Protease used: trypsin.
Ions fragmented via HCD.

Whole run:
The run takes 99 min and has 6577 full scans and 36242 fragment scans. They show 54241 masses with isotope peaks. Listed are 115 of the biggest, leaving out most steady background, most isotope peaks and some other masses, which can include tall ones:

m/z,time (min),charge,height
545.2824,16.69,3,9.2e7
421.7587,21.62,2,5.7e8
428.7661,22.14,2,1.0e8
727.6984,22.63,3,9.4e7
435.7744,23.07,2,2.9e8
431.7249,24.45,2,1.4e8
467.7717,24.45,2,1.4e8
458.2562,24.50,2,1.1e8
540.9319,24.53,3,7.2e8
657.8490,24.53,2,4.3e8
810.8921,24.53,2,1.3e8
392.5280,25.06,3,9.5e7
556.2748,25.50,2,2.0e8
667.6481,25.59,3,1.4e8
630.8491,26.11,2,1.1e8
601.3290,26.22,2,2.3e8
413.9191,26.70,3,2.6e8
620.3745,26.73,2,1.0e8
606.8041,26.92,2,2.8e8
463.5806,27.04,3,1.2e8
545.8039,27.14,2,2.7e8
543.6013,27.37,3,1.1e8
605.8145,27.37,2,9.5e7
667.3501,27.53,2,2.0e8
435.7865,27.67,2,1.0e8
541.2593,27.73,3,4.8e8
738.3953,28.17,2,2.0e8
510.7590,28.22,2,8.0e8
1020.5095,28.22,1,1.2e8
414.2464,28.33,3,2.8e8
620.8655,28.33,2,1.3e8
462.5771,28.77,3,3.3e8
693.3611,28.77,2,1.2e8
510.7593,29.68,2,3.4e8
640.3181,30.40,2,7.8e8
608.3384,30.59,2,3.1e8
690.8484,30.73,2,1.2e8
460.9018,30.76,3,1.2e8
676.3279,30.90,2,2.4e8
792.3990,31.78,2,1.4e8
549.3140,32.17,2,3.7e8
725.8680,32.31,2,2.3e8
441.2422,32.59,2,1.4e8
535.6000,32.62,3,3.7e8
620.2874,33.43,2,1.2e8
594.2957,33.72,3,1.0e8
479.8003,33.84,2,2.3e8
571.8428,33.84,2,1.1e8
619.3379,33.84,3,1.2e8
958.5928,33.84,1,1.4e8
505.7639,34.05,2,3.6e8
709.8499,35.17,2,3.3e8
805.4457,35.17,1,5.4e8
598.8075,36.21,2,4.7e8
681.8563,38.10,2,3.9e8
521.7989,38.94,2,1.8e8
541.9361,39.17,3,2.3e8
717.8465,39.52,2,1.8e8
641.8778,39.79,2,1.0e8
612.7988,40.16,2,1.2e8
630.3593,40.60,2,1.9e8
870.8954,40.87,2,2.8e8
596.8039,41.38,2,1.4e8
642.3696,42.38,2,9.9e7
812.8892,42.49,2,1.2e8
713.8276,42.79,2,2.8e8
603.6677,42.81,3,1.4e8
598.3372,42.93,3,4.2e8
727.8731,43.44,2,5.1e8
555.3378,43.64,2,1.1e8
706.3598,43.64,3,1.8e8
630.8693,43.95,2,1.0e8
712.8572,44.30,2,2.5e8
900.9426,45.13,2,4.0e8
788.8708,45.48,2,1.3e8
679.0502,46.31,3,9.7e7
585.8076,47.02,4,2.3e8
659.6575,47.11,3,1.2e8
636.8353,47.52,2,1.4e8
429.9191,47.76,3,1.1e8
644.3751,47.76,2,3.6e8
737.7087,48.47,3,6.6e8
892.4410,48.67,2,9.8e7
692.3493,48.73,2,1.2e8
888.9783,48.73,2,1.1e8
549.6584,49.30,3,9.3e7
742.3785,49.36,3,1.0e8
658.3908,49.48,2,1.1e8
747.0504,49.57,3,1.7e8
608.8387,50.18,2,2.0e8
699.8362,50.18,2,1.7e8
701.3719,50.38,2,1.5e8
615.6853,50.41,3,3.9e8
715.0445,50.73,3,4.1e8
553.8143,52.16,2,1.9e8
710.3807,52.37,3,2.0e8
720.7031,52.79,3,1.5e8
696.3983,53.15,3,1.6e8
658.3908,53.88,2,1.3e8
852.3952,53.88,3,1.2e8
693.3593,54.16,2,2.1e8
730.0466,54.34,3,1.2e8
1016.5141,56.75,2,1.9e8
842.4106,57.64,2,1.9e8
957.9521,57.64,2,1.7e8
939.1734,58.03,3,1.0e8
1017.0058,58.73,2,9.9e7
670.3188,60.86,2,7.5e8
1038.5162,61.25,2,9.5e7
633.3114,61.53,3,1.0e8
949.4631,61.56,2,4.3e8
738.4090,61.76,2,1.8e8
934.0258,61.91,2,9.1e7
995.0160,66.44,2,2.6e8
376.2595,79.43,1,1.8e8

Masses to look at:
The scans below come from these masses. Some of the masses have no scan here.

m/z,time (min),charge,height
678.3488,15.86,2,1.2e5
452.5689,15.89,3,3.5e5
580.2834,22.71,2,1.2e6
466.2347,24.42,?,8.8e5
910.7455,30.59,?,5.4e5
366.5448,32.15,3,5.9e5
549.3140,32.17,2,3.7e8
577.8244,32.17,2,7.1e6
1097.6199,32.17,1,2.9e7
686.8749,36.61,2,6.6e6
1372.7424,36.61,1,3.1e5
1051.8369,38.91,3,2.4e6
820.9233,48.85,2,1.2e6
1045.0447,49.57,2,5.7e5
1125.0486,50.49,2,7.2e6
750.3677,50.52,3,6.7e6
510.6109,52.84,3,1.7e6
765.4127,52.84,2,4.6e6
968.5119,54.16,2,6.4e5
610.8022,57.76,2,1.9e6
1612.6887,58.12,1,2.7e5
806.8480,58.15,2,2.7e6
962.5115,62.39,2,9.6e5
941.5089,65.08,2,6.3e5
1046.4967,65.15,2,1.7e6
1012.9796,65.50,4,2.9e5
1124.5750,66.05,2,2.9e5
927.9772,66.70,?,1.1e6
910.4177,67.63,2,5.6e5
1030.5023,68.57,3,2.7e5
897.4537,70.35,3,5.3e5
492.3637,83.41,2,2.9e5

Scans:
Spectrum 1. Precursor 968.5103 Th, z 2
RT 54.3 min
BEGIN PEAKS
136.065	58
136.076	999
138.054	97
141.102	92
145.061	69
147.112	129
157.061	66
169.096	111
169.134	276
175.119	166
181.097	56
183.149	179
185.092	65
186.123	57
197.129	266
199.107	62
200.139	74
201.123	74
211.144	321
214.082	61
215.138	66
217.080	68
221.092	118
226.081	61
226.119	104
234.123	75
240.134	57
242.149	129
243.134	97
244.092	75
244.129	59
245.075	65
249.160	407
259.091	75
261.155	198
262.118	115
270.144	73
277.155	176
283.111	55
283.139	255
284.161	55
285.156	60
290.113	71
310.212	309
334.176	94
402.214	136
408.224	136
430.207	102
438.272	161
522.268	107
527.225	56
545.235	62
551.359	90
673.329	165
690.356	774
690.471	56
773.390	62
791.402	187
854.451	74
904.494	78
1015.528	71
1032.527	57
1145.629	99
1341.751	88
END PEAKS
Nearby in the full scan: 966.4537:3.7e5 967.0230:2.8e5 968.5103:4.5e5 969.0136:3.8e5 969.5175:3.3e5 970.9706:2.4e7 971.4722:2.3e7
Labelled peaks: 147.112 y1 | 261.155 y2 | 408.224 y3 | 522.268 y4 | 690.356 y6 | 1341.751 y12 | 277.155 b2 | 334.176 b3 | 791.402 b8 | 1032.527 b10 | 1145.629 b11 | 244.129 y2-17 | 673.329 y6-17 | 773.390 b8-18 | 249.160 a2 | 141.102 internal PA-28 | 145.061 internal GS | 169.096 internal PA | 169.134 internal PV-28 | 181.097 internal TP-18 | 185.092 internal SP | 197.129 internal PV | 199.107 internal TP | 215.138 internal LT | 221.092 internal YG | 234.123 internal NF-28 | 242.149 internal LQ | 262.118 internal NF | 270.144 internal TPA | 283.139 internal PAN | 284.161 internal SPV | 310.212 internal PVL | 430.207 internal PANF | 438.272 internal PVLQ | 136.076 imm(Y)
Call: LYGSSSPVLQLTPANFNK - secure

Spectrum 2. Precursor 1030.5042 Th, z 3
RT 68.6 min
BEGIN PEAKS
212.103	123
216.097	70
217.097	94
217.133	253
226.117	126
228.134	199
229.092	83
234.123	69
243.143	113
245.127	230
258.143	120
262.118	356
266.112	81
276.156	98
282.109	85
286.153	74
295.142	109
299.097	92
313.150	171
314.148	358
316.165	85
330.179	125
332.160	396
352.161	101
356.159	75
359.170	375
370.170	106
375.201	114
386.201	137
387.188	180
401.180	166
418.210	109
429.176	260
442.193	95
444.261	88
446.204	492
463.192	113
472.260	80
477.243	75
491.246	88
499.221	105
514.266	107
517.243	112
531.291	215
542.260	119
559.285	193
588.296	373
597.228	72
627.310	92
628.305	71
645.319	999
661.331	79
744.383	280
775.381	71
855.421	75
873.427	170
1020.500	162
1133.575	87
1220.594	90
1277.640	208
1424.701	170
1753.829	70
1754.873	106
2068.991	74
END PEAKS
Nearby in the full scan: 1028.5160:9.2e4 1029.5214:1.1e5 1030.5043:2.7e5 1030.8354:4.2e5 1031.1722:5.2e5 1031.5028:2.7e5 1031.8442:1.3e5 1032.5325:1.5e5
Labelled peaks: 276.156 y2 | 491.246 y4 | 588.296 y5 | 645.319 y6 | 744.383 y7 | 873.427 y8 | 1020.500 y9 | 1133.575 y10 | 1220.594 y11 | 1277.640 y12 | 1424.701 y13 | 332.160 b3 | 446.204 b4 | 559.285 b5 | 258.143 y2-18 | 386.201 y3-18 | 387.188 y3-17 | 627.310 y6-18 | 855.421 y8-18 | 314.148 b3-18 | 429.176 b4-17 | 542.260 b5-17 | 775.381 b7-18 | 418.210 a4 | 531.291 a5 | 212.103 internal NP | 216.097 internal SQ | 217.133 internal PF-28 | 228.134 internal NI | 229.092 internal NN | 234.123 internal FN-28 | 243.143 internal NK | 245.127 internal PF | 262.118 internal FN | 295.142 internal PSQ-18 | 313.150 internal PSQ | 316.165 internal PAF | 330.179 internal SNK | 359.170 internal PFN | 370.170 internal GPSQ | 375.201 internal FNI | 442.193 internal PSQE | 463.192 internal FSNN | 477.243 internal FSNK | 517.243 internal PAFSN
Call: SPFNIFSNNPAFSNKFGSLFEVGPSQEK - secure

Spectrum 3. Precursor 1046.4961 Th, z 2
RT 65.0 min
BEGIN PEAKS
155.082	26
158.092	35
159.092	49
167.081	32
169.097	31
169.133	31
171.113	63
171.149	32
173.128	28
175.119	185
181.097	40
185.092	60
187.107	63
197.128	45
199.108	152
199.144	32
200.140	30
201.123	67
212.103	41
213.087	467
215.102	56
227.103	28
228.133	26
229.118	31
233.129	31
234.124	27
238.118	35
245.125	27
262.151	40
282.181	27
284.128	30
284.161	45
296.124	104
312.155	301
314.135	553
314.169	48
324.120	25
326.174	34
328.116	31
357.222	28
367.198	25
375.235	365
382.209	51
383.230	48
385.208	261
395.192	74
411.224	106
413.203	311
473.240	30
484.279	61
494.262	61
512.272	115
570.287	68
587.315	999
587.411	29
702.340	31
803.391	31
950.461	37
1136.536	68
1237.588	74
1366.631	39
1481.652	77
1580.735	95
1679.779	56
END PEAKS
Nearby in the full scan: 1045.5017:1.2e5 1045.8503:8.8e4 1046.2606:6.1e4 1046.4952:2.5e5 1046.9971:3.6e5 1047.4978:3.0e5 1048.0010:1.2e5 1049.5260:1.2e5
Labelled peaks: 175.119 y1 | 262.151 y2 | 375.235 y3 | 587.315 y5 | 702.340 y6 | 803.391 y7 | 950.461 y8 | 1136.536 y9 | 1237.588 y10 | 1366.631 y11 | 1481.652 y12 | 1580.735 y13 | 1679.779 y14 | 199.108 b2 | 314.135 b3 | 413.203 b4 | 512.272 b5 | 158.092 y1-17 | 245.125 y2-17 | 357.222 y3-18 | 473.240 y4-17 | 570.287 y5-17 | 181.097 b2-18 | 296.124 b3-18 | 395.192 b4-18 | 494.262 b5-18 | 171.113 a2 | 385.208 a4 | 484.279 a5 | 171.149 internal VV-28 | 173.128 internal LS-28 | 185.092 internal PD-28 | 187.107 internal DV-28 | 199.144 internal VV | 201.123 internal LS | 213.087 internal PD | 215.102 internal DV | 229.118 internal DL | 312.155 internal PDV | 314.169 internal DVV | 326.174 internal PDL | 328.116 internal DPD | 411.224 internal PDVV | 159.092 imm(W)
Call: TPDVVVDETWFTDPDLSR - secure

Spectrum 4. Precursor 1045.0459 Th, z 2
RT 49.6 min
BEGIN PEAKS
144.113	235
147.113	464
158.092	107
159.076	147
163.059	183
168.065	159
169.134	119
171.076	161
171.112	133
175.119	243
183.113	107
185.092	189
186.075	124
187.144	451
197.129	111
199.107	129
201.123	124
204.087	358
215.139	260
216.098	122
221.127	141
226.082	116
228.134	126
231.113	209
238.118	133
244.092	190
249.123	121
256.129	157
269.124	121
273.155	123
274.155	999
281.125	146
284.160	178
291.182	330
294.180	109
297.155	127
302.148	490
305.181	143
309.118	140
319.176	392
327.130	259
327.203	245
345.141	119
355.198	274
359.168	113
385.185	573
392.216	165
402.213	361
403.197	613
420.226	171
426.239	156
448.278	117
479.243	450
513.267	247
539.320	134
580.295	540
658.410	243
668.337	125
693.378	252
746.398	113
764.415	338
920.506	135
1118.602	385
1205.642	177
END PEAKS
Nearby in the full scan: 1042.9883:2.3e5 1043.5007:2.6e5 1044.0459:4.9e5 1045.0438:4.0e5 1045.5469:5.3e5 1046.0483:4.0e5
Labelled peaks: 147.113 y1 | 305.181 y3 | 392.216 y4 | 479.243 y5 | 580.295 y6 | 693.378 y7 | 764.415 y8 | 920.506 y10 | 1118.602 y12 | 1205.642 y13 | 319.176 b2 | 420.226 b3 | 746.398 y8-18 | 302.148 b2-17 | 402.213 b3-18 | 403.197 b3-17 | 144.113 a1 | 291.182 a2 | 228.134 internal GVA | 238.118 internal PTG-18 | 256.129 internal PTG | 355.198 internal PTGV | 539.320 internal PTGVAI
Call: K(carb)FTISTYSPTGVAITSSGTK - probable

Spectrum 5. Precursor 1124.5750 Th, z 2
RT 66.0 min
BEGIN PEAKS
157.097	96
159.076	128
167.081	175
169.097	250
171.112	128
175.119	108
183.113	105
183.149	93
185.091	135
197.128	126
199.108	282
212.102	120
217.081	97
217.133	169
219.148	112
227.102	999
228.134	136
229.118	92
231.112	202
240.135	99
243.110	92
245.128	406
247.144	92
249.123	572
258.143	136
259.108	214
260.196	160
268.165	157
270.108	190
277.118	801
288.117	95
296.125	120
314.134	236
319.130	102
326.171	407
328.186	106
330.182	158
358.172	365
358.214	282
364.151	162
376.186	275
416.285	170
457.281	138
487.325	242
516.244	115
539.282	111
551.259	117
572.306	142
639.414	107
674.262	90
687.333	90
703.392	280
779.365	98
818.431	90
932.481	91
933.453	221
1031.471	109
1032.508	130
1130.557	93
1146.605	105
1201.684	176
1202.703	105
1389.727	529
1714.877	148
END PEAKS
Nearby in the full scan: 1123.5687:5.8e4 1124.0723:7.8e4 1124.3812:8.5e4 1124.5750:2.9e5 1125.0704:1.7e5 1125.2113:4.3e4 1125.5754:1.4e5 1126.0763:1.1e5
Labelled peaks: 260.196 y2 | 416.285 y4 | 487.325 y5 | 703.392 y7 | 818.431 y8 | 933.453 y9 | 1032.508 y10 | 1389.727 y13 | 1714.877 y16 | 277.118 b2 | 376.186 b3 | 259.108 b2-18 | 358.172 b3-18 | 516.244 b5-18 | 249.123 a2 | 228.134 internal AGV | 240.135 internal VAS-18 | 258.143 internal VAS | 270.108 internal SEA-18 | 288.117 internal SEA | 296.125 internal SPE-18 | 314.134 internal SPE | 326.171 internal PEV | 328.186 internal IVD | 358.214 internal PFI | 457.281 internal VPFI | 572.306 internal PFIVD | 687.333 internal PFIVDD
Call: EFVASPEVPFIVDDSEAGVLK - secure

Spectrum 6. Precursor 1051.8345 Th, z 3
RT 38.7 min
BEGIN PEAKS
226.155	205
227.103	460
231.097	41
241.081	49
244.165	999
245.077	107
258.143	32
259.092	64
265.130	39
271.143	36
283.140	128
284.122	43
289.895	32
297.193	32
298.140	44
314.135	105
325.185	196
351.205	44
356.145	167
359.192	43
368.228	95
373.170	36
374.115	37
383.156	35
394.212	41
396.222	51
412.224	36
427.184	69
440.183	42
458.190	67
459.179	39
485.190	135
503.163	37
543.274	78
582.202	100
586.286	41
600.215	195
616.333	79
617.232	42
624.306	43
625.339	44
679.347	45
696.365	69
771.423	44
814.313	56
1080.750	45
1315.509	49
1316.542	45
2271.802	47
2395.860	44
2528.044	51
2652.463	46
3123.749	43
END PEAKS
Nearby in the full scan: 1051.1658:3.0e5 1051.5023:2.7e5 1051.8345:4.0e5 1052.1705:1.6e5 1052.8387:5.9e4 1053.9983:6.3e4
Labelled peaks: 244.165 y2 | 359.192 y3 | 258.143 y5^2+ | 616.333 y6 | 283.140 b3 | 396.222 b4 | 696.365 b7 | 226.155 y2-18 | 265.130 b3-18 | 679.347 b7-17 | 368.228 a4 | 297.193 internal AKP | 298.140 internal APE | 314.135 internal PES | 325.185 internal PNL | 356.145 internal PEE | 373.170 internal TGVD | 427.184 internal APEE | 458.190 internal PESSG | 485.190 internal PEEE | 503.163 internal EEED | 600.215 internal PEEED
Call: APNLSNVGAKPESSGIAPEEEDVDETGVDPK at M+2 - uncertain

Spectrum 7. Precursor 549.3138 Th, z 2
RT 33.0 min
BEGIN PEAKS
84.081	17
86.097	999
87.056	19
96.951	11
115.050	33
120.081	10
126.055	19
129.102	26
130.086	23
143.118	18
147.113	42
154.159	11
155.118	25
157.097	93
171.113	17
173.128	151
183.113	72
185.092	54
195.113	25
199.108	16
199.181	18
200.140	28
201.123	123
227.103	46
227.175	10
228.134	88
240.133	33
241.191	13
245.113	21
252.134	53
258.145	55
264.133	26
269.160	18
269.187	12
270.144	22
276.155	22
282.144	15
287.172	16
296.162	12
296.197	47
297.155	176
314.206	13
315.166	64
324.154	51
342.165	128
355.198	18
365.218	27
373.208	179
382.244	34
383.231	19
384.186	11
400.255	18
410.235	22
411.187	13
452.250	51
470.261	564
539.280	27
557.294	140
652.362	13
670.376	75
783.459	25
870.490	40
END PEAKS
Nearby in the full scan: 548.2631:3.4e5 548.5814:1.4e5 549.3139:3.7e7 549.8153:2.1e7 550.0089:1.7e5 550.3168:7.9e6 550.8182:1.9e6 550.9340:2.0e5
Labelled peaks: 147.113 y1 | 276.155 y2 | 373.208 y3 | 470.261 y4 | 557.294 y5 | 670.376 y6 | 783.459 y7 | 870.490 y8 | 115.050 b2 | 228.134 b3 | 315.166 b4 | 129.102 y1-18 | 130.086 y1-17 | 258.145 y2-18 | 355.198 y3-18 | 452.250 y4-18 | 539.280 y5-18 | 270.144 y5-18^2+ | 652.362 y6-18 | 383.231 y7-18^2+ | 297.155 b4-18 | 410.235 b5-18 | 87.056 a2 | 200.140 a3 | 287.172 a4 | 143.118 internal GL-28 | 157.097 internal SP-28 | 171.113 internal GL | 173.128 internal LS-28 | 183.113 internal LS-18 | 185.092 internal SP | 195.113 internal PP | 199.108 internal PE-28 | 199.181 internal II-28 | 201.123 internal LS | 227.103 internal PE | 227.175 internal II | 264.133 internal SPP-18 | 282.144 internal SPP | 296.197 internal LSI-18 | 314.206 internal LSI | 324.154 internal PPE | 411.187 internal SPPE | 84.081 imm(K-17) | 86.097 imm(L/I)
Call: GGLSIISPPEK - secure

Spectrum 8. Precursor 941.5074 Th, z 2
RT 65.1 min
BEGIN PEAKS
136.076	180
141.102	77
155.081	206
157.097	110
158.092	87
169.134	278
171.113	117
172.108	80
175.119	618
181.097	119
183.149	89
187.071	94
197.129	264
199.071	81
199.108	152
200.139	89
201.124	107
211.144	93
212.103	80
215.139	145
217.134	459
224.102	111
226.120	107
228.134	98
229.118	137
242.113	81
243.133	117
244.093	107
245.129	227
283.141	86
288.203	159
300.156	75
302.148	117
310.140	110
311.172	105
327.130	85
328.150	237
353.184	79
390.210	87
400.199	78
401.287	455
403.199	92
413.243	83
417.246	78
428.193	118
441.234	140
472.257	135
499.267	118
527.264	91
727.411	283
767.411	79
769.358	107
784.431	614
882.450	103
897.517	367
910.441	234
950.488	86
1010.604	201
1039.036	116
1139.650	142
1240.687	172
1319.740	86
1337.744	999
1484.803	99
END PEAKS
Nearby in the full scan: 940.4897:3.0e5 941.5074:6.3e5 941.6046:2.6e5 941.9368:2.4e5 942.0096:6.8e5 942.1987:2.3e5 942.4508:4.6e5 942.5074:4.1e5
Labelled peaks: 175.119 y1 | 288.203 y2 | 401.287 y3 | 727.411 y7 | 784.431 y8 | 897.517 y9 | 1010.604 y10 | 1139.650 y11 | 1240.687 y12 | 1337.744 y13 | 1484.803 y14 | 157.097 b2 | 158.092 y1-17 | 767.411 y8-17 | 1319.740 y13-18 | 226.120 b3-18 | 283.141 b4-18 | 527.264 b6-18 | 155.081 internal GP | 171.113 internal LG | 181.097 internal PT-18 | 199.108 internal PT | 201.124 internal DL-28 | 212.103 internal GPG | 215.139 internal EI-28 | 217.134 internal PF-28 | 224.102 internal SGP-18 | 229.118 internal DL | 242.113 internal SGP | 243.133 internal EI | 245.129 internal PF | 302.148 internal GPF | 310.140 internal PTE-18 | 327.130 internal PGGD | 328.150 internal PTE | 441.234 internal PTEI
Call: VGSGPFPTEILGPGGDLLR - secure

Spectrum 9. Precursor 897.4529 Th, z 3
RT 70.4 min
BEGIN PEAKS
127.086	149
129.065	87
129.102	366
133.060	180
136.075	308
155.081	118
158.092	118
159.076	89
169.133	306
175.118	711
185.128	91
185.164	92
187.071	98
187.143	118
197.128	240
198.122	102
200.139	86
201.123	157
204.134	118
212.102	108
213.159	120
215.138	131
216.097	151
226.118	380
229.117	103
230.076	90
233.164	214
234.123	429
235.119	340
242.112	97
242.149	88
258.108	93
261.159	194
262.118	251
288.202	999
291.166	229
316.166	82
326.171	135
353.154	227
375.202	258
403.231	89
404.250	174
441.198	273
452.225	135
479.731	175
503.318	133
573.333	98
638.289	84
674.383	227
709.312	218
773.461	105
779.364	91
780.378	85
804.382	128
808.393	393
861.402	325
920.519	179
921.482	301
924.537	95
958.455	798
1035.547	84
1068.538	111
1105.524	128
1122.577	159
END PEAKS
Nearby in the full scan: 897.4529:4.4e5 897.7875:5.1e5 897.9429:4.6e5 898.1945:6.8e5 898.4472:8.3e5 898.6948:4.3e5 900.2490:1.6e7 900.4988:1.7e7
Labelled peaks: 175.118 y1 | 288.202 y2 | 403.231 y3 | 573.333 y5 | 674.383 y6 | 920.519 y8 | 1035.547 y9 | 1122.577 y10 | 216.097 b2 | 353.154 b3 | 452.225 b4 | 638.289 b6 | 808.393 b8 | 921.482 b9 | 1068.538 b10 | 158.092 y1-17 | 258.108 internal ADA
Call: TNHVADAVLFLASNDSDFVTGLDLR - secure

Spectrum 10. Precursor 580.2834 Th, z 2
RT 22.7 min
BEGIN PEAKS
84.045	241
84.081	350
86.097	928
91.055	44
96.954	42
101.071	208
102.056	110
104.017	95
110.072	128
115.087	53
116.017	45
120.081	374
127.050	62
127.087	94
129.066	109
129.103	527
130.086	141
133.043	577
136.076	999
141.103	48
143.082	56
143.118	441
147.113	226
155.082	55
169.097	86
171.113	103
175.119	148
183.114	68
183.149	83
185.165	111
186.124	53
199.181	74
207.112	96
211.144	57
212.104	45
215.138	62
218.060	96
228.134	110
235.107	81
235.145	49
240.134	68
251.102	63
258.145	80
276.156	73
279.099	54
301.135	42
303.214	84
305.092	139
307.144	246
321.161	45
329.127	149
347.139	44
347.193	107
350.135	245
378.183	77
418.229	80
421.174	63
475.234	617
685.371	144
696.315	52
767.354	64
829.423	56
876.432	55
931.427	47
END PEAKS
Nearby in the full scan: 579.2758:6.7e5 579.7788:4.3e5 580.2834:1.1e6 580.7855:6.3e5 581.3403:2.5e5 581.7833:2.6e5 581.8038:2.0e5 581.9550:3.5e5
Labelled peaks: 147.113 y1 | 307.144 y2 | 378.183 y3 | 475.234 y4 | 685.371 y6 | 829.423 y8 | 171.113 b2 | 129.103 y1-18 | 130.086 y1-17 | 143.118 a2 | 305.092 internal C(cam)GS | 329.127 internal PAC(cam) | 84.081 imm(K-17) | 86.097 imm(L/I) | 133.043 imm(C(cam))
Call: GLC(cam)GSPLPAC(cam)K - secure
Probably co-isolated: AGVYADYAAEK [z=2] - 129.066 b2 | 228.134 b3 | 276.156 y2 | 347.193 y3 | 418.229 y4 | 767.354 y7

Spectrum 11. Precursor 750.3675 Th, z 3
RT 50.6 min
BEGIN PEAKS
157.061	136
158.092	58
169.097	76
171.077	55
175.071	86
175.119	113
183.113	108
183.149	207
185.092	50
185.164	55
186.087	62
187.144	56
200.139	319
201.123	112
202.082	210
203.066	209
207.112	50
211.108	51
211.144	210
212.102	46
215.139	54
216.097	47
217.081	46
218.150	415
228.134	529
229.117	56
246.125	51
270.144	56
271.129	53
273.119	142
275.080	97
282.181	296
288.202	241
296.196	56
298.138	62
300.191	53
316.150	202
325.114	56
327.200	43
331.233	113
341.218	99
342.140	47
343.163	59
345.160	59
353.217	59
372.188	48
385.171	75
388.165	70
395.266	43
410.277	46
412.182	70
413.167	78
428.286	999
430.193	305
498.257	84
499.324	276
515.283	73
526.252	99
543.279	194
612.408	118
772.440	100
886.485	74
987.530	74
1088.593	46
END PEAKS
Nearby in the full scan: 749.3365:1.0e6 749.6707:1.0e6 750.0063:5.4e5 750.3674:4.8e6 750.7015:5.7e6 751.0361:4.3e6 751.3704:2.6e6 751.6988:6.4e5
Labelled peaks: 218.150 y2 | 331.233 y3 | 428.286 y4 | 499.324 y5 | 612.408 y6 | 772.440 y7 | 886.485 y8 | 987.530 y9 | 203.066 b2 | 316.150 b3 | 430.193 b4 | 543.279 b5 | 200.139 y2-18 | 201.123 y2-17 | 410.277 y4-18 | 298.138 b3-18 | 412.182 b4-18 | 413.167 b4-17 | 526.252 b5-17 | 175.071 a2 | 515.283 a5 | 158.092 internal NA-28 | 169.097 internal AP | 183.149 internal PL-28 | 186.087 internal NA | 202.082 internal SN | 211.144 internal PL | 216.097 internal TN | 228.134 internal LN | 229.117 internal DL | 273.119 internal SNA | 275.080 internal NC(cam) | 282.181 internal LAP | 300.191 internal IVS | 327.200 internal NIV | 341.218 internal LNI | 343.163 internal DLN | 345.160 internal C(cam)LA | 353.217 internal APLA | 372.188 internal VSNA | 388.165 internal NC(cam)L | 395.266 internal LAPL
Call: SDLNIVSNASC(cam)TTNC(cam)LAPLAK - secure

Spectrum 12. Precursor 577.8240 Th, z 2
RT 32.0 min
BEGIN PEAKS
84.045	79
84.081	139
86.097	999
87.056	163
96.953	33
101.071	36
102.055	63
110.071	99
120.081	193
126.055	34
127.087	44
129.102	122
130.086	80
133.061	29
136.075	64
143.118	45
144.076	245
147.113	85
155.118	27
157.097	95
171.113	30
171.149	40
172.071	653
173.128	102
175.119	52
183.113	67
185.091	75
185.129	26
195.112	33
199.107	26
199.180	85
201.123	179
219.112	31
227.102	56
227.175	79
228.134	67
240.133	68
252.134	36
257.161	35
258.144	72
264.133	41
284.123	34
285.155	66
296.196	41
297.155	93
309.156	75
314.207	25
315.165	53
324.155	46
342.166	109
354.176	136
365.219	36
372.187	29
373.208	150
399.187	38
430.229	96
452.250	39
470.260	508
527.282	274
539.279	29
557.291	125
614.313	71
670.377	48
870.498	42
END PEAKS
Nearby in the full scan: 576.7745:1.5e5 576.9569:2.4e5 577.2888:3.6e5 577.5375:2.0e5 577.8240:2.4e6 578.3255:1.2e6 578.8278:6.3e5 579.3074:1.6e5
Compared with scan 7, the neutral mass is about 57.02 Da heavier. Recurring here: that scan's y1, y3, y4, y5, y6 and y8. Shifted by that mass: that scan's b2 to 172.071, b3 to 285.155, b4 to 372.187.
Labelled peaks: 147.113 y1 | 373.208 y3 | 470.260 y4 | 557.291 y5 | 670.377 y6 | 870.498 y8 | 172.071 b2 | 285.155 b3 | 372.187 b4 | 129.102 y1-18 | 130.086 y1-17 | 258.144 y2-18 | 452.250 y4-18 | 539.279 y5-18 | 354.176 b4-18 | 87.056 a1 | 144.076 a2 | 257.161 a3 | 143.118 internal GL-28 | 157.097 internal SP-28 | 171.113 internal GL | 173.128 internal LS-28 | 183.113 internal LS-18 | 185.091 internal SP | 195.112 internal PP | 199.107 internal PE-28 | 199.180 internal II-28 | 201.123 internal LS | 227.102 internal PE | 227.175 internal II | 296.196 internal LSI-18 | 314.207 internal LSI | 324.155 internal PPE | 84.045 imm(E-18) | 84.081 imm(K-17) | 86.097 imm(L/I) | 102.055 imm(E)
Call: (cam)-GGLSIISPPEK - favoured

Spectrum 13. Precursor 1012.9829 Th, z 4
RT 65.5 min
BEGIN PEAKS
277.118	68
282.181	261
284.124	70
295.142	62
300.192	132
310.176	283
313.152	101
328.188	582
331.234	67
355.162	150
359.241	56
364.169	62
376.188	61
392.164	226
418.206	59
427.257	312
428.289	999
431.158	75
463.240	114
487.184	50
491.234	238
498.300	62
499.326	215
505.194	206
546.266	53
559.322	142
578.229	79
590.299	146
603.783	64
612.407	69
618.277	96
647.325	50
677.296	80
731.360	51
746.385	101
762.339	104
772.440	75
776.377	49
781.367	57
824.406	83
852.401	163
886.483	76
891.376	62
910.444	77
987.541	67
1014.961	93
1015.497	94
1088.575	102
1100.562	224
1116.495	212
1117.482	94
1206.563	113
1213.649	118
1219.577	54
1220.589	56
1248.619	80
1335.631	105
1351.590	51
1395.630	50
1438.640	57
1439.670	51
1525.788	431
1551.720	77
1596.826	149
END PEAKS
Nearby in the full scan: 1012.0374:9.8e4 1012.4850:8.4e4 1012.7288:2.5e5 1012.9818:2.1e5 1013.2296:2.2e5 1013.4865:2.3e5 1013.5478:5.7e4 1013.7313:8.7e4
Labelled peaks: 331.234 y3 | 428.289 y4 | 499.326 y5 | 612.407 y6 | 772.440 y7 | 886.483 y8 | 987.541 y9 | 1088.575 y10 | 1248.619 y11 | 1335.631 y12 | 284.124 b3 | 431.158 b4 | 578.229 b5 | 677.296 b6 | 776.377 b7 | 1220.589 b21^2+ | 852.401 y16-17^2+ | 282.181 internal LAP | 392.164 internal PM(ox)F | 491.234 internal PM(ox)FV | 505.194 internal PEYD | 590.299 internal PM(ox)FVV | 618.277 internal PEYDI | 647.325 internal PM(ox)FVVG | 731.360 internal PEYDII
Call: DAPM(ox)FVVGVNENEYKPEYDIISNASC(cam)TTNC(cam)LAPLAK at M+2 - favoured

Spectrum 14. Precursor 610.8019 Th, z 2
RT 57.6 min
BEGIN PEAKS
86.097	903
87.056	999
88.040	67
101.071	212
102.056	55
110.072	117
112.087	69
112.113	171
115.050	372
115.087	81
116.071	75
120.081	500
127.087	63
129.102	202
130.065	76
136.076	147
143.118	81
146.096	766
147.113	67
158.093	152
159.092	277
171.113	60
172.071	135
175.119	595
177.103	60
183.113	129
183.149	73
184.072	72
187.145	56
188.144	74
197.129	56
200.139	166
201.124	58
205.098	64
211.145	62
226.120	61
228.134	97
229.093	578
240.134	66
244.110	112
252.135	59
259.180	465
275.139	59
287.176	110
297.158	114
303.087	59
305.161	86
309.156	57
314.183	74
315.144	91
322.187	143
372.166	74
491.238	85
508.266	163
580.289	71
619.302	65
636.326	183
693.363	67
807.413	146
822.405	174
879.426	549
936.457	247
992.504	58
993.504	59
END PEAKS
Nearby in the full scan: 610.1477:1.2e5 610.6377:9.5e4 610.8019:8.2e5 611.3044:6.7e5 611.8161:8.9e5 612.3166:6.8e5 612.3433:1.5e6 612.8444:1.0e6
Labelled peaks: 175.119 y1 | 322.187 y2 | 508.266 y3 | 636.326 y4 | 822.405 y5 | 879.426 y6 | 992.504 y7 | 115.050 b2 | 229.093 b3 | 158.093 y1-17 | 305.161 y2-17 | 491.238 y3-17 | 619.302 y4-17 | 87.056 a2 | 143.118 internal LG-28 | 171.113 internal LG | 172.071 internal GN | 200.139 internal NL-28 | 228.134 internal NL | 244.110 internal GW | 315.144 internal WQ | 372.166 internal GWQ | 86.097 imm(L/I) | 101.071 imm(Q) | 112.087 imm(R-17) | 120.081 imm(F) | 159.092 imm(W) | 993.504 y7 isotope
Call: GGNLGWQWFR - secure

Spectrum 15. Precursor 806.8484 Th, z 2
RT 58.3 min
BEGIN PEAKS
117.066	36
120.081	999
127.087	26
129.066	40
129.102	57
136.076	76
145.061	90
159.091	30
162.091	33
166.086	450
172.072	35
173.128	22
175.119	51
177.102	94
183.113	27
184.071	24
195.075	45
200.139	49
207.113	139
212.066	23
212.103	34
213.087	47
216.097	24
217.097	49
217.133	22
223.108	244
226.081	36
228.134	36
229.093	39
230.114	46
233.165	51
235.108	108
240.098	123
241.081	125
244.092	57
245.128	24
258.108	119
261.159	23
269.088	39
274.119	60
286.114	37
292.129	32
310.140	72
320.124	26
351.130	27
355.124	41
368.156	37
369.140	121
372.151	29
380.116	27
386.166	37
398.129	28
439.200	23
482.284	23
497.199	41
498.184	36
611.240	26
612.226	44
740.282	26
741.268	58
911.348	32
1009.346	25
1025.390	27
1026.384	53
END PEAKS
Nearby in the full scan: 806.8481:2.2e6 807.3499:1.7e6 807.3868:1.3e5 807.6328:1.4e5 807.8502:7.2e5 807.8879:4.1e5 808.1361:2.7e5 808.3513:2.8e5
Labelled peaks: 166.086 y1 | 223.108 y2 | 310.140 y3 | 258.108 b2 | 386.166 b3 | 292.129 y3-18 | 439.200 y4-18 | 240.098 b2-18 | 241.081 b2-17 | 368.156 b3-18 | 369.140 b3-17 | 497.199 b4-18 | 498.184 b4-17 | 611.240 b5-18 | 612.226 b5-17 | 740.282 b6-18 | 741.268 b6-17 | 911.348 b8-18 | 1025.390 b9-18 | 1026.384 b9-17 | 230.114 a2 | 117.066 internal SG-28 | 145.061 internal SG | 172.072 internal GN | 200.139 internal NI-28 | 207.113 internal FS-28 | 216.097 internal EN-28 | 217.097 internal FS-18 | 226.081 internal EN-18 | 228.134 internal NI | 229.093 internal NN | 233.165 internal IF-28 | 235.108 internal FS | 244.092 internal EN | 261.159 internal IF | 286.114 internal GNN | 372.151 internal QEN | 120.081 imm(F)
Call: QEQENEGNNIFSGF - probable

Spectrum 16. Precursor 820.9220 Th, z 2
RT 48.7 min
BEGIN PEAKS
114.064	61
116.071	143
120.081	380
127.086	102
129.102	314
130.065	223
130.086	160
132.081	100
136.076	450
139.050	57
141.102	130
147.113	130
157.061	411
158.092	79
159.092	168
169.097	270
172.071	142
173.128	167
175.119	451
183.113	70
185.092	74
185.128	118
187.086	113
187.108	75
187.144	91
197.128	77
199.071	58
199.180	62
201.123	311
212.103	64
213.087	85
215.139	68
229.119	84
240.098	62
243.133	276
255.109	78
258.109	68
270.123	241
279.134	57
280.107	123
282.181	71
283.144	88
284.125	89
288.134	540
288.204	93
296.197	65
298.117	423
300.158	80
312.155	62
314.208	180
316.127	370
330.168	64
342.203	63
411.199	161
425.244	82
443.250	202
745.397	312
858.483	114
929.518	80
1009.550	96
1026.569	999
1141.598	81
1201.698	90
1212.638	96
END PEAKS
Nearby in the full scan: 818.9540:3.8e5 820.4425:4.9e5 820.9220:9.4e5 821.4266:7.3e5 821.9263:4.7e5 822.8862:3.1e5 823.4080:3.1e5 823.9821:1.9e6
Labelled peaks: 175.119 y1 | 288.204 y2 | 745.397 y7 | 858.483 y8 | 929.518 y9 | 1026.569 y10 | 1141.598 y11 | 1212.638 y12 | 316.127 b2 | 158.092 y1-17 | 1009.550 y10-17 | 298.117 b2-18 | 411.199 b3-18 | 288.134 a2 | 282.181 internal PAI | 284.125 internal ADP | 300.158 internal LAD | 159.092 imm(W)
Call: EWLADPAIGNNATLR - secure

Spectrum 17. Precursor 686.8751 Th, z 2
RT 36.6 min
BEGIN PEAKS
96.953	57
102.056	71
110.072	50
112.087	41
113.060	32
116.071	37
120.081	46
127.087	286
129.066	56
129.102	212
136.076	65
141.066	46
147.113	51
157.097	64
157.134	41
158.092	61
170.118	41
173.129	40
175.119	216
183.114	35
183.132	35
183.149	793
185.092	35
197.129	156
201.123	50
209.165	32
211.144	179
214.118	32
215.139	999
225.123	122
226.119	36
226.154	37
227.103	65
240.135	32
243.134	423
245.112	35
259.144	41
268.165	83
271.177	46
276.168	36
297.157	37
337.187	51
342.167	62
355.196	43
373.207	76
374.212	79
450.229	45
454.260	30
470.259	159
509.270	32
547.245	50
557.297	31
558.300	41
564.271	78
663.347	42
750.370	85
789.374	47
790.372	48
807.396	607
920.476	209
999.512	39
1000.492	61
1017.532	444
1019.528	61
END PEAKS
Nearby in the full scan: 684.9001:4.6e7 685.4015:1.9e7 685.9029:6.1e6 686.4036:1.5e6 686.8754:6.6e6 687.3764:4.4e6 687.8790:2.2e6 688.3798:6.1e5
Labelled peaks: 175.119 y1 | 276.168 y2 | 450.229 y4 | 564.271 y5 | 663.347 y6 | 750.370 y7 | 807.396 y8 | 920.476 y9 | 1017.532 y10 | 509.270 y10^2+ | 243.134 b2 | 158.092 y1-17 | 259.144 y2-17 | 547.245 y5-17 | 789.374 y8-18 | 790.372 y8-17 | 999.512 y10-18 | 1000.492 y10-17 | 557.297 y11-17^2+ | 225.123 b2-18 | 102.056 a1 | 215.139 a2 | 183.149 internal LP-28 | 211.144 internal LP | 214.118 internal VN | 268.165 internal PIG | 355.196 internal PIGS | 112.087 imm(R-17)
Call: ELLPIGSVNSSTR - secure

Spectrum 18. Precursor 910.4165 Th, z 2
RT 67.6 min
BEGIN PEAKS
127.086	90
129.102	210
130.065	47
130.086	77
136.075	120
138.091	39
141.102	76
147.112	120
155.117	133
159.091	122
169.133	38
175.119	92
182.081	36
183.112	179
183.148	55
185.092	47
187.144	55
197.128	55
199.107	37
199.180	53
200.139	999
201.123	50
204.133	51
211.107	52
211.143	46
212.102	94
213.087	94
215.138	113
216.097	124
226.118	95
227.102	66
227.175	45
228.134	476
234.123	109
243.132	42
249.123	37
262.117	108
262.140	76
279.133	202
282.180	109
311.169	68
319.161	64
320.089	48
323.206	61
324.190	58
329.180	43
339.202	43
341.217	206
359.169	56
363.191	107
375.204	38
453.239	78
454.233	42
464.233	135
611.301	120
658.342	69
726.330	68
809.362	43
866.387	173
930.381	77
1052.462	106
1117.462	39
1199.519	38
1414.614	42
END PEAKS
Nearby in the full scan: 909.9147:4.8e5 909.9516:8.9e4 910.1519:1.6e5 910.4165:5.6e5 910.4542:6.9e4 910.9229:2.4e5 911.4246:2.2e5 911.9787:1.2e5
Labelled peaks: 147.112 y1 | 262.140 y2 | 464.233 y4 | 611.301 y5 | 726.330 y6 | 930.381 y8 | 228.134 b2 | 341.217 b3 | 129.102 y1-18 | 130.086 y1-17 | 809.362 y7-64 | 866.387 y8-64 | 1052.462 y9-64 | 211.107 b2-17 | 323.206 b3-18 | 324.190 b3-17 | 200.139 a2 | 187.144 internal LT-28 | 197.128 internal LT-18 | 199.180 internal LL-28 | 215.138 internal LT | 227.175 internal LL | 249.123 internal FT | 320.089 internal GM(ox)D | 159.091 imm(W)
Call: NLLTN(deam)FWGM(ox)DFTTDK - probable

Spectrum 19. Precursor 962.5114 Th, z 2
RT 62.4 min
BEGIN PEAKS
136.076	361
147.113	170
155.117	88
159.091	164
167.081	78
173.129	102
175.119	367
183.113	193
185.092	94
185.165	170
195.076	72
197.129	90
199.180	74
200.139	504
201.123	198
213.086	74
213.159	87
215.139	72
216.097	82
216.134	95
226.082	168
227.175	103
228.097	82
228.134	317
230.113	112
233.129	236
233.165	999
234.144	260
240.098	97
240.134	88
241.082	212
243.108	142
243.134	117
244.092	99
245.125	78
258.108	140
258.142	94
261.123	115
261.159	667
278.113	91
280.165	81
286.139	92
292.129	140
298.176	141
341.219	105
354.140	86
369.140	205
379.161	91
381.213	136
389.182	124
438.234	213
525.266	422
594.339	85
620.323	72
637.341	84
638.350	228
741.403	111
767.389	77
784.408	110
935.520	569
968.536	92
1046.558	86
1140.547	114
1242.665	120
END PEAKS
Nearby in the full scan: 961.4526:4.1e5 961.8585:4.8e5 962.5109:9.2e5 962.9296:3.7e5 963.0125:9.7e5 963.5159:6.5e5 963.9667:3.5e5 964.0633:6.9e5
Labelled peaks: 147.113 y1 | 234.144 y2 | 381.213 y3 | 438.234 y4 | 525.266 y5 | 638.350 y6 | 935.520 y9 | 261.159 b2 | 216.134 y2-18 | 1046.558 y10-17 | 233.165 a2 | 240.134 internal LSG-18 | 258.142 internal LSG | 280.165 internal PSL-18 | 292.129 internal SGF | 298.176 internal PSL | 379.161 internal SGFS
Call: FLLSGTQNQPSLLSGFSK - probable

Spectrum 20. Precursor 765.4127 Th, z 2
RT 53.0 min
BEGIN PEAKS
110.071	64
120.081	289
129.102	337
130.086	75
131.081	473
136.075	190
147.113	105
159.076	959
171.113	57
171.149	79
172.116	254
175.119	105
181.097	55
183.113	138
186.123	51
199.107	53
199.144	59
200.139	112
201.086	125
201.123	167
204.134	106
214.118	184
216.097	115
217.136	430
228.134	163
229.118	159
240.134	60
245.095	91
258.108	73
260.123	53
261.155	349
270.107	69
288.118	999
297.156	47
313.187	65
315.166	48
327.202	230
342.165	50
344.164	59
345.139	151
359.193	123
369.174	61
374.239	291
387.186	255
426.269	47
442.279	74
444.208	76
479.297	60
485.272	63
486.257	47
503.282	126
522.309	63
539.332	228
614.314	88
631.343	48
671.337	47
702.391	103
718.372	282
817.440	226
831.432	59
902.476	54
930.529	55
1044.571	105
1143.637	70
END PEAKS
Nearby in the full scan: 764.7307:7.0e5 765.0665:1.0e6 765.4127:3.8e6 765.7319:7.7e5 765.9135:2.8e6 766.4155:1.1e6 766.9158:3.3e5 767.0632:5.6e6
Labelled peaks: 147.113 y1 | 204.134 y2 | 261.155 y3 | 374.239 y4 | 503.282 y5 | 631.343 y6 | 718.372 y7 | 817.440 y8 | 930.529 y9 | 1044.571 y10 | 1143.637 y11 | 159.076 b2 | 288.118 b3 | 387.186 b4 | 486.257 b5 | 129.102 y1-18 | 130.086 y1-17 | 186.123 y2-18 | 485.272 y5-18 | 614.314 y6-17 | 270.107 b3-18 | 369.174 b4-18 | 131.081 a2 | 260.123 a3 | 359.193 a4 | 171.113 internal LG | 171.149 internal VV-28 | 199.144 internal VV | 200.139 internal NI-28 | 201.086 internal AE | 201.123 internal EV-28 | 214.118 internal VN | 216.097 internal SQ | 228.134 internal NI | 229.118 internal EV | 258.108 internal QE | 297.156 internal VSQ-18 | 313.187 internal VVN | 315.166 internal VSQ | 327.202 internal VNI | 345.139 internal SQE | 426.269 internal VVNI | 444.208 internal VSQE
Call: SAEVVNIVSQELGGK - secure

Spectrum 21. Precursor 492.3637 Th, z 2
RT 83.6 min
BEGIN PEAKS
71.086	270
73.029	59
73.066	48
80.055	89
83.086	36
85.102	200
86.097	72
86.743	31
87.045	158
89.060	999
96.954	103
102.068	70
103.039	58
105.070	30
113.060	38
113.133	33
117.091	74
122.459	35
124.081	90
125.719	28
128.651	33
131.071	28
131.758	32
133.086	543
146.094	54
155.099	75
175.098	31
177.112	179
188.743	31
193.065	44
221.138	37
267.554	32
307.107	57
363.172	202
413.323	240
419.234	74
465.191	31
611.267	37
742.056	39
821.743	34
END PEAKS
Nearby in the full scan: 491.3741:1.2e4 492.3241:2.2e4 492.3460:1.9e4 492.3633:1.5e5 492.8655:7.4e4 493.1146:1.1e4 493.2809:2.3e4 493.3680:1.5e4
Labelled peaks: none
Call: unassigned

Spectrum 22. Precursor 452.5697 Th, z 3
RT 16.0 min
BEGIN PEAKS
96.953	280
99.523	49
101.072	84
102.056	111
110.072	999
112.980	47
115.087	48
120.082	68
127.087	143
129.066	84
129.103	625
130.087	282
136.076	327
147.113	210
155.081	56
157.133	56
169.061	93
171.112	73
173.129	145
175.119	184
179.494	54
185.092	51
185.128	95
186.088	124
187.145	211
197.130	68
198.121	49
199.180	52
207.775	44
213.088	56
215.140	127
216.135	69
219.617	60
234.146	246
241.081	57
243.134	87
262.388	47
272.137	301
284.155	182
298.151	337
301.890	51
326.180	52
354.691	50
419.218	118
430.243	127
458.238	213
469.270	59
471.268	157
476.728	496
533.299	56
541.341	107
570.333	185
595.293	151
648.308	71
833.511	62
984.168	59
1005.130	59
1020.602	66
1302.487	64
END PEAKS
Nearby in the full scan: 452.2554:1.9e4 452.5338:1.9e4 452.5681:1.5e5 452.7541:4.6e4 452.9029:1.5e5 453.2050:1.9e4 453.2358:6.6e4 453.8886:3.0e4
Labelled peaks: 147.113 y1 | 234.146 y2 | 648.308 y6 | 272.137 b2 | 458.238 b4 | 595.293 b5 | 298.151 b5^2+ | 354.691 b6^2+ | 419.218 b7^2+ | 476.728 b8^2+ | 129.103 y1-18 | 130.087 y1-17 | 216.135 y2-18 | 430.243 a4 | 171.112 internal AV | 215.140 internal LE-28 | 243.134 internal LE | 102.056 imm(E) | 110.072 imm(H)
Call: RN(deam)SVHLEDAVSK - secure

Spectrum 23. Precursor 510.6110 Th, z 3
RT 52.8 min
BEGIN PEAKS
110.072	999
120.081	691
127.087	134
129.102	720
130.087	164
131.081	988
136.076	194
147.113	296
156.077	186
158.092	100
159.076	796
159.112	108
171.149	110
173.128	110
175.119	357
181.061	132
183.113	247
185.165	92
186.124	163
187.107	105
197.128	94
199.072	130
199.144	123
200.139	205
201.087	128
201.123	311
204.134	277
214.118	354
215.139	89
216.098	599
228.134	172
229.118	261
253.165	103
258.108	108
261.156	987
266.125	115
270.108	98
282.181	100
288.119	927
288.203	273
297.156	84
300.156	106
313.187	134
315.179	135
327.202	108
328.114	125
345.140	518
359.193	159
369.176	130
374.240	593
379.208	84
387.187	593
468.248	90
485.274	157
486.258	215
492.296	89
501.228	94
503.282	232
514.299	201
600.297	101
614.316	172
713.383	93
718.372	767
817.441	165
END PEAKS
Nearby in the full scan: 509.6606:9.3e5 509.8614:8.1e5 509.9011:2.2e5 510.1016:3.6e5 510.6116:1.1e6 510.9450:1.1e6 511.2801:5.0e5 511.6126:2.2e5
Same neutral mass as scan 20, at another charge and at about the same time. Shared peaks include scan 20's b5, y1, y2, y3, y4, y5, y7 and y8.
Labelled peaks: 147.113 y1 | 204.134 y2 | 261.156 y3 | 131.081 y3^2+ | 374.240 y4 | 503.282 y5 | 718.372 y7 | 817.441 y8 | 159.076 b2 | 288.119 b3 | 387.187 b4 | 486.258 b5 | 600.297 b6 | 713.383 b7 | 129.102 y1-18 | 130.087 y1-17 | 186.124 y2-18 | 187.107 y2-17 | 485.274 y5-18 | 614.316 y6-17 | 270.108 b3-18 | 369.176 b4-18 | 468.248 b5-18 | 359.193 a4 | 171.149 internal VV-28 | 199.144 internal VV | 200.139 internal NI-28 | 201.087 internal AE | 201.123 internal EV-28 | 214.118 internal VN | 216.098 internal SQ | 228.134 internal NI | 229.118 internal EV | 258.108 internal QE | 300.156 internal AEV | 313.187 internal VVN | 327.202 internal VNI | 345.140 internal SQE
Call: SAEVVNIVSQELGGK - secure

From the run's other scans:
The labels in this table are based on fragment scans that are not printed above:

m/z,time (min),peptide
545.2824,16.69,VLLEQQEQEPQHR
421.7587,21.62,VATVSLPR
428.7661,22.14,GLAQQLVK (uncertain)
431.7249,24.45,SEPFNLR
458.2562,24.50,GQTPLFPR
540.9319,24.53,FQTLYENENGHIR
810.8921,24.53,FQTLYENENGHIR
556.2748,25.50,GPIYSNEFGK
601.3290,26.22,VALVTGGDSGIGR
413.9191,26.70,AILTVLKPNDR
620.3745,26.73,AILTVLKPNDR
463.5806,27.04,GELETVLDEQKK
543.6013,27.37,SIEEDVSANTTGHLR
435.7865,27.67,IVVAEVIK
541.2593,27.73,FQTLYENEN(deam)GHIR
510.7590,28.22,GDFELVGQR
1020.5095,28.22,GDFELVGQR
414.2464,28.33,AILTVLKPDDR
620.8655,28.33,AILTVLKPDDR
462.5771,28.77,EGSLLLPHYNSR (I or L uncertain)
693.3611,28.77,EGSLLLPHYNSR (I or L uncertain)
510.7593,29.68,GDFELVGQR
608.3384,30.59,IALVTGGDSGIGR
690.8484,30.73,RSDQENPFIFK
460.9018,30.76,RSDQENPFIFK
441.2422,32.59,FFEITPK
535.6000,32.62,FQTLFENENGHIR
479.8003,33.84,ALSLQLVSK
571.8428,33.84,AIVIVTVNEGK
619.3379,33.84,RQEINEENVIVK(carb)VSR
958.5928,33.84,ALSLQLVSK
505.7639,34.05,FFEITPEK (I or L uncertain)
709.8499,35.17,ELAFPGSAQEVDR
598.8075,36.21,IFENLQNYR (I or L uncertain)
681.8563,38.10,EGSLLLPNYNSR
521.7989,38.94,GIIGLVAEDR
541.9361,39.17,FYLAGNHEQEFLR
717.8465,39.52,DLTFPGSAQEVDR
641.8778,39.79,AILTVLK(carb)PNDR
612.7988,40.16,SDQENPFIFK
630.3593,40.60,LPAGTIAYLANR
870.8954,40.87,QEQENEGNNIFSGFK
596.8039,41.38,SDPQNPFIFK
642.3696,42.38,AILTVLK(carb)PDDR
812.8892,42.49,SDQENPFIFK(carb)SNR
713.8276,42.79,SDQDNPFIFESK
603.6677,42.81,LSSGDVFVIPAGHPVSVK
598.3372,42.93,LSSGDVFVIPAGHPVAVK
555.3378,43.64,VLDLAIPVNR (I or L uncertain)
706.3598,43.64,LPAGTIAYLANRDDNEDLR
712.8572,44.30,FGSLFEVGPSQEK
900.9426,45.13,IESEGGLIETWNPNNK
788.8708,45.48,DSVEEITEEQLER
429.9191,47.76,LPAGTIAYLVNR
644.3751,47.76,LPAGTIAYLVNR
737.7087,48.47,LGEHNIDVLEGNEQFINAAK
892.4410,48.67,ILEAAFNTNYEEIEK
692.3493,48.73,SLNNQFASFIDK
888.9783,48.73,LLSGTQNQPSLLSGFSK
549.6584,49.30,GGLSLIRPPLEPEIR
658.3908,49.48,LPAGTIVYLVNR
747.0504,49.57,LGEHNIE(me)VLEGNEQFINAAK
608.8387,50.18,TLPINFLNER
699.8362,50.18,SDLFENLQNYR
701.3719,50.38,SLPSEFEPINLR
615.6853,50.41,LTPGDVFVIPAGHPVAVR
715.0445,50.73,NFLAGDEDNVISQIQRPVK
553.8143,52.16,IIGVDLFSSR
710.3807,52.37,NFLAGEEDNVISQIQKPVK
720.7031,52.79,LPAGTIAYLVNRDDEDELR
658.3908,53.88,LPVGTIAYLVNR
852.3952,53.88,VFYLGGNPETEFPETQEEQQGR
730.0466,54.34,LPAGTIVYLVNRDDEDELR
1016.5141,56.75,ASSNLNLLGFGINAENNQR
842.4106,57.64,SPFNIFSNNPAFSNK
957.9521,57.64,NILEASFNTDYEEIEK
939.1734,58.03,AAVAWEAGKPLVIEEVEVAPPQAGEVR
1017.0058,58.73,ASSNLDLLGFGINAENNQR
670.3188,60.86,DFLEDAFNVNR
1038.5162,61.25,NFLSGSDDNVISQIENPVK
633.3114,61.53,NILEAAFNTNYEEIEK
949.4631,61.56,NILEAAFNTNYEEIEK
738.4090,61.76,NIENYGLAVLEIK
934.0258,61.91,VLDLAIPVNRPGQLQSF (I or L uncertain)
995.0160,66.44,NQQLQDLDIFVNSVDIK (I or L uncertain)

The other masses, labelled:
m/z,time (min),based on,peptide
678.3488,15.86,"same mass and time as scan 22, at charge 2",RN(deam)SVHLEDAVSK
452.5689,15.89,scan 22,RN(deam)SVHLEDAVSK
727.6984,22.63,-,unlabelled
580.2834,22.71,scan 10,GLC(cam)GSPLPAC(cam)K
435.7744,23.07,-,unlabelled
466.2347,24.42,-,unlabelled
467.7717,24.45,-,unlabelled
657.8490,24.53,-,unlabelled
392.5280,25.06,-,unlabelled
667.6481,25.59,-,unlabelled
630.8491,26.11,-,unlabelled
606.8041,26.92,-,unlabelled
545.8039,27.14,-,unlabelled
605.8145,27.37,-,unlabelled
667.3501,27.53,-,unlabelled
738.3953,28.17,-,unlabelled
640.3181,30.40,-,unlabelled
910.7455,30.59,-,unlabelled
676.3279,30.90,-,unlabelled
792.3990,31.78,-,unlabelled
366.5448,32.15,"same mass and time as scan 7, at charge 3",GGLSIISPPEK
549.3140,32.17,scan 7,GGLSIISPPEK
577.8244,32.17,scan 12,(cam)-GGLSIISPPEK (uncertain)
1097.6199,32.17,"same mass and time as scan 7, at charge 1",GGLSIISPPEK
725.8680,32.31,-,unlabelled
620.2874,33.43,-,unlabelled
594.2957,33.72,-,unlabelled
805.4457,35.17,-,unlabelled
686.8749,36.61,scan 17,ELLPIGSVNSSTR
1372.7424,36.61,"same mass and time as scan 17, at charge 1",ELLPIGSVNSSTR
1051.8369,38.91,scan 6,APNLSNVGAKPESSGIAPEEEDVDETGVDPK at M+2 (uncertain)
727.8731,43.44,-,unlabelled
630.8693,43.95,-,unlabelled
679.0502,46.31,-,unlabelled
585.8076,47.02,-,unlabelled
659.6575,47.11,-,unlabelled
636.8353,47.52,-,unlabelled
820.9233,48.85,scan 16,EWLADPAIGNNATLR
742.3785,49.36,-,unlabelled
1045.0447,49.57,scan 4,K(carb)FTISTYSPTGVAITSSGTK
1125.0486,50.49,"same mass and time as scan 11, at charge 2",SDLNIVSNASC(cam)TTNC(cam)LAPLAK
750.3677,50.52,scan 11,SDLNIVSNASC(cam)TTNC(cam)LAPLAK
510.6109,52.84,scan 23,SAEVVNIVSQELGGK
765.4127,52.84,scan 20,SAEVVNIVSQELGGK
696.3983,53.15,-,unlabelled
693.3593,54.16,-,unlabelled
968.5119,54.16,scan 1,LYGSSSPVLQLTPANFNK
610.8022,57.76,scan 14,GGNLGWQWFR
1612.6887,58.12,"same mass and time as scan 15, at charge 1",QEQENEGNNIFSGF
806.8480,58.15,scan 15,QEQENEGNNIFSGF
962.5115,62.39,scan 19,FLLSGTQNQPSLLSGFSK
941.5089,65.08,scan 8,VGSGPFPTEILGPGGDLLR
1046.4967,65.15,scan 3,TPDVVVDETWFTDPDLSR
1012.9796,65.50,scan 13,DAPM(ox)FVVGVNENEYKPEYDIISNASC(cam)TTNC(cam)LAPLAK at M+2 (uncertain)
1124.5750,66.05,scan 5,EFVASPEVPFIVDDSEAGVLK
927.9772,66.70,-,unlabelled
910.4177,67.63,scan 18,NLLTN(deam)FWGM(ox)DFTTDK
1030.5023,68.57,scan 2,SPFNIFSNNPAFSNKFGSLFEVGPSQEK
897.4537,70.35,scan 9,TNHVADAVLFLASNDSDFVTGLDLR
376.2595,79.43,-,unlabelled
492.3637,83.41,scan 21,unlabelled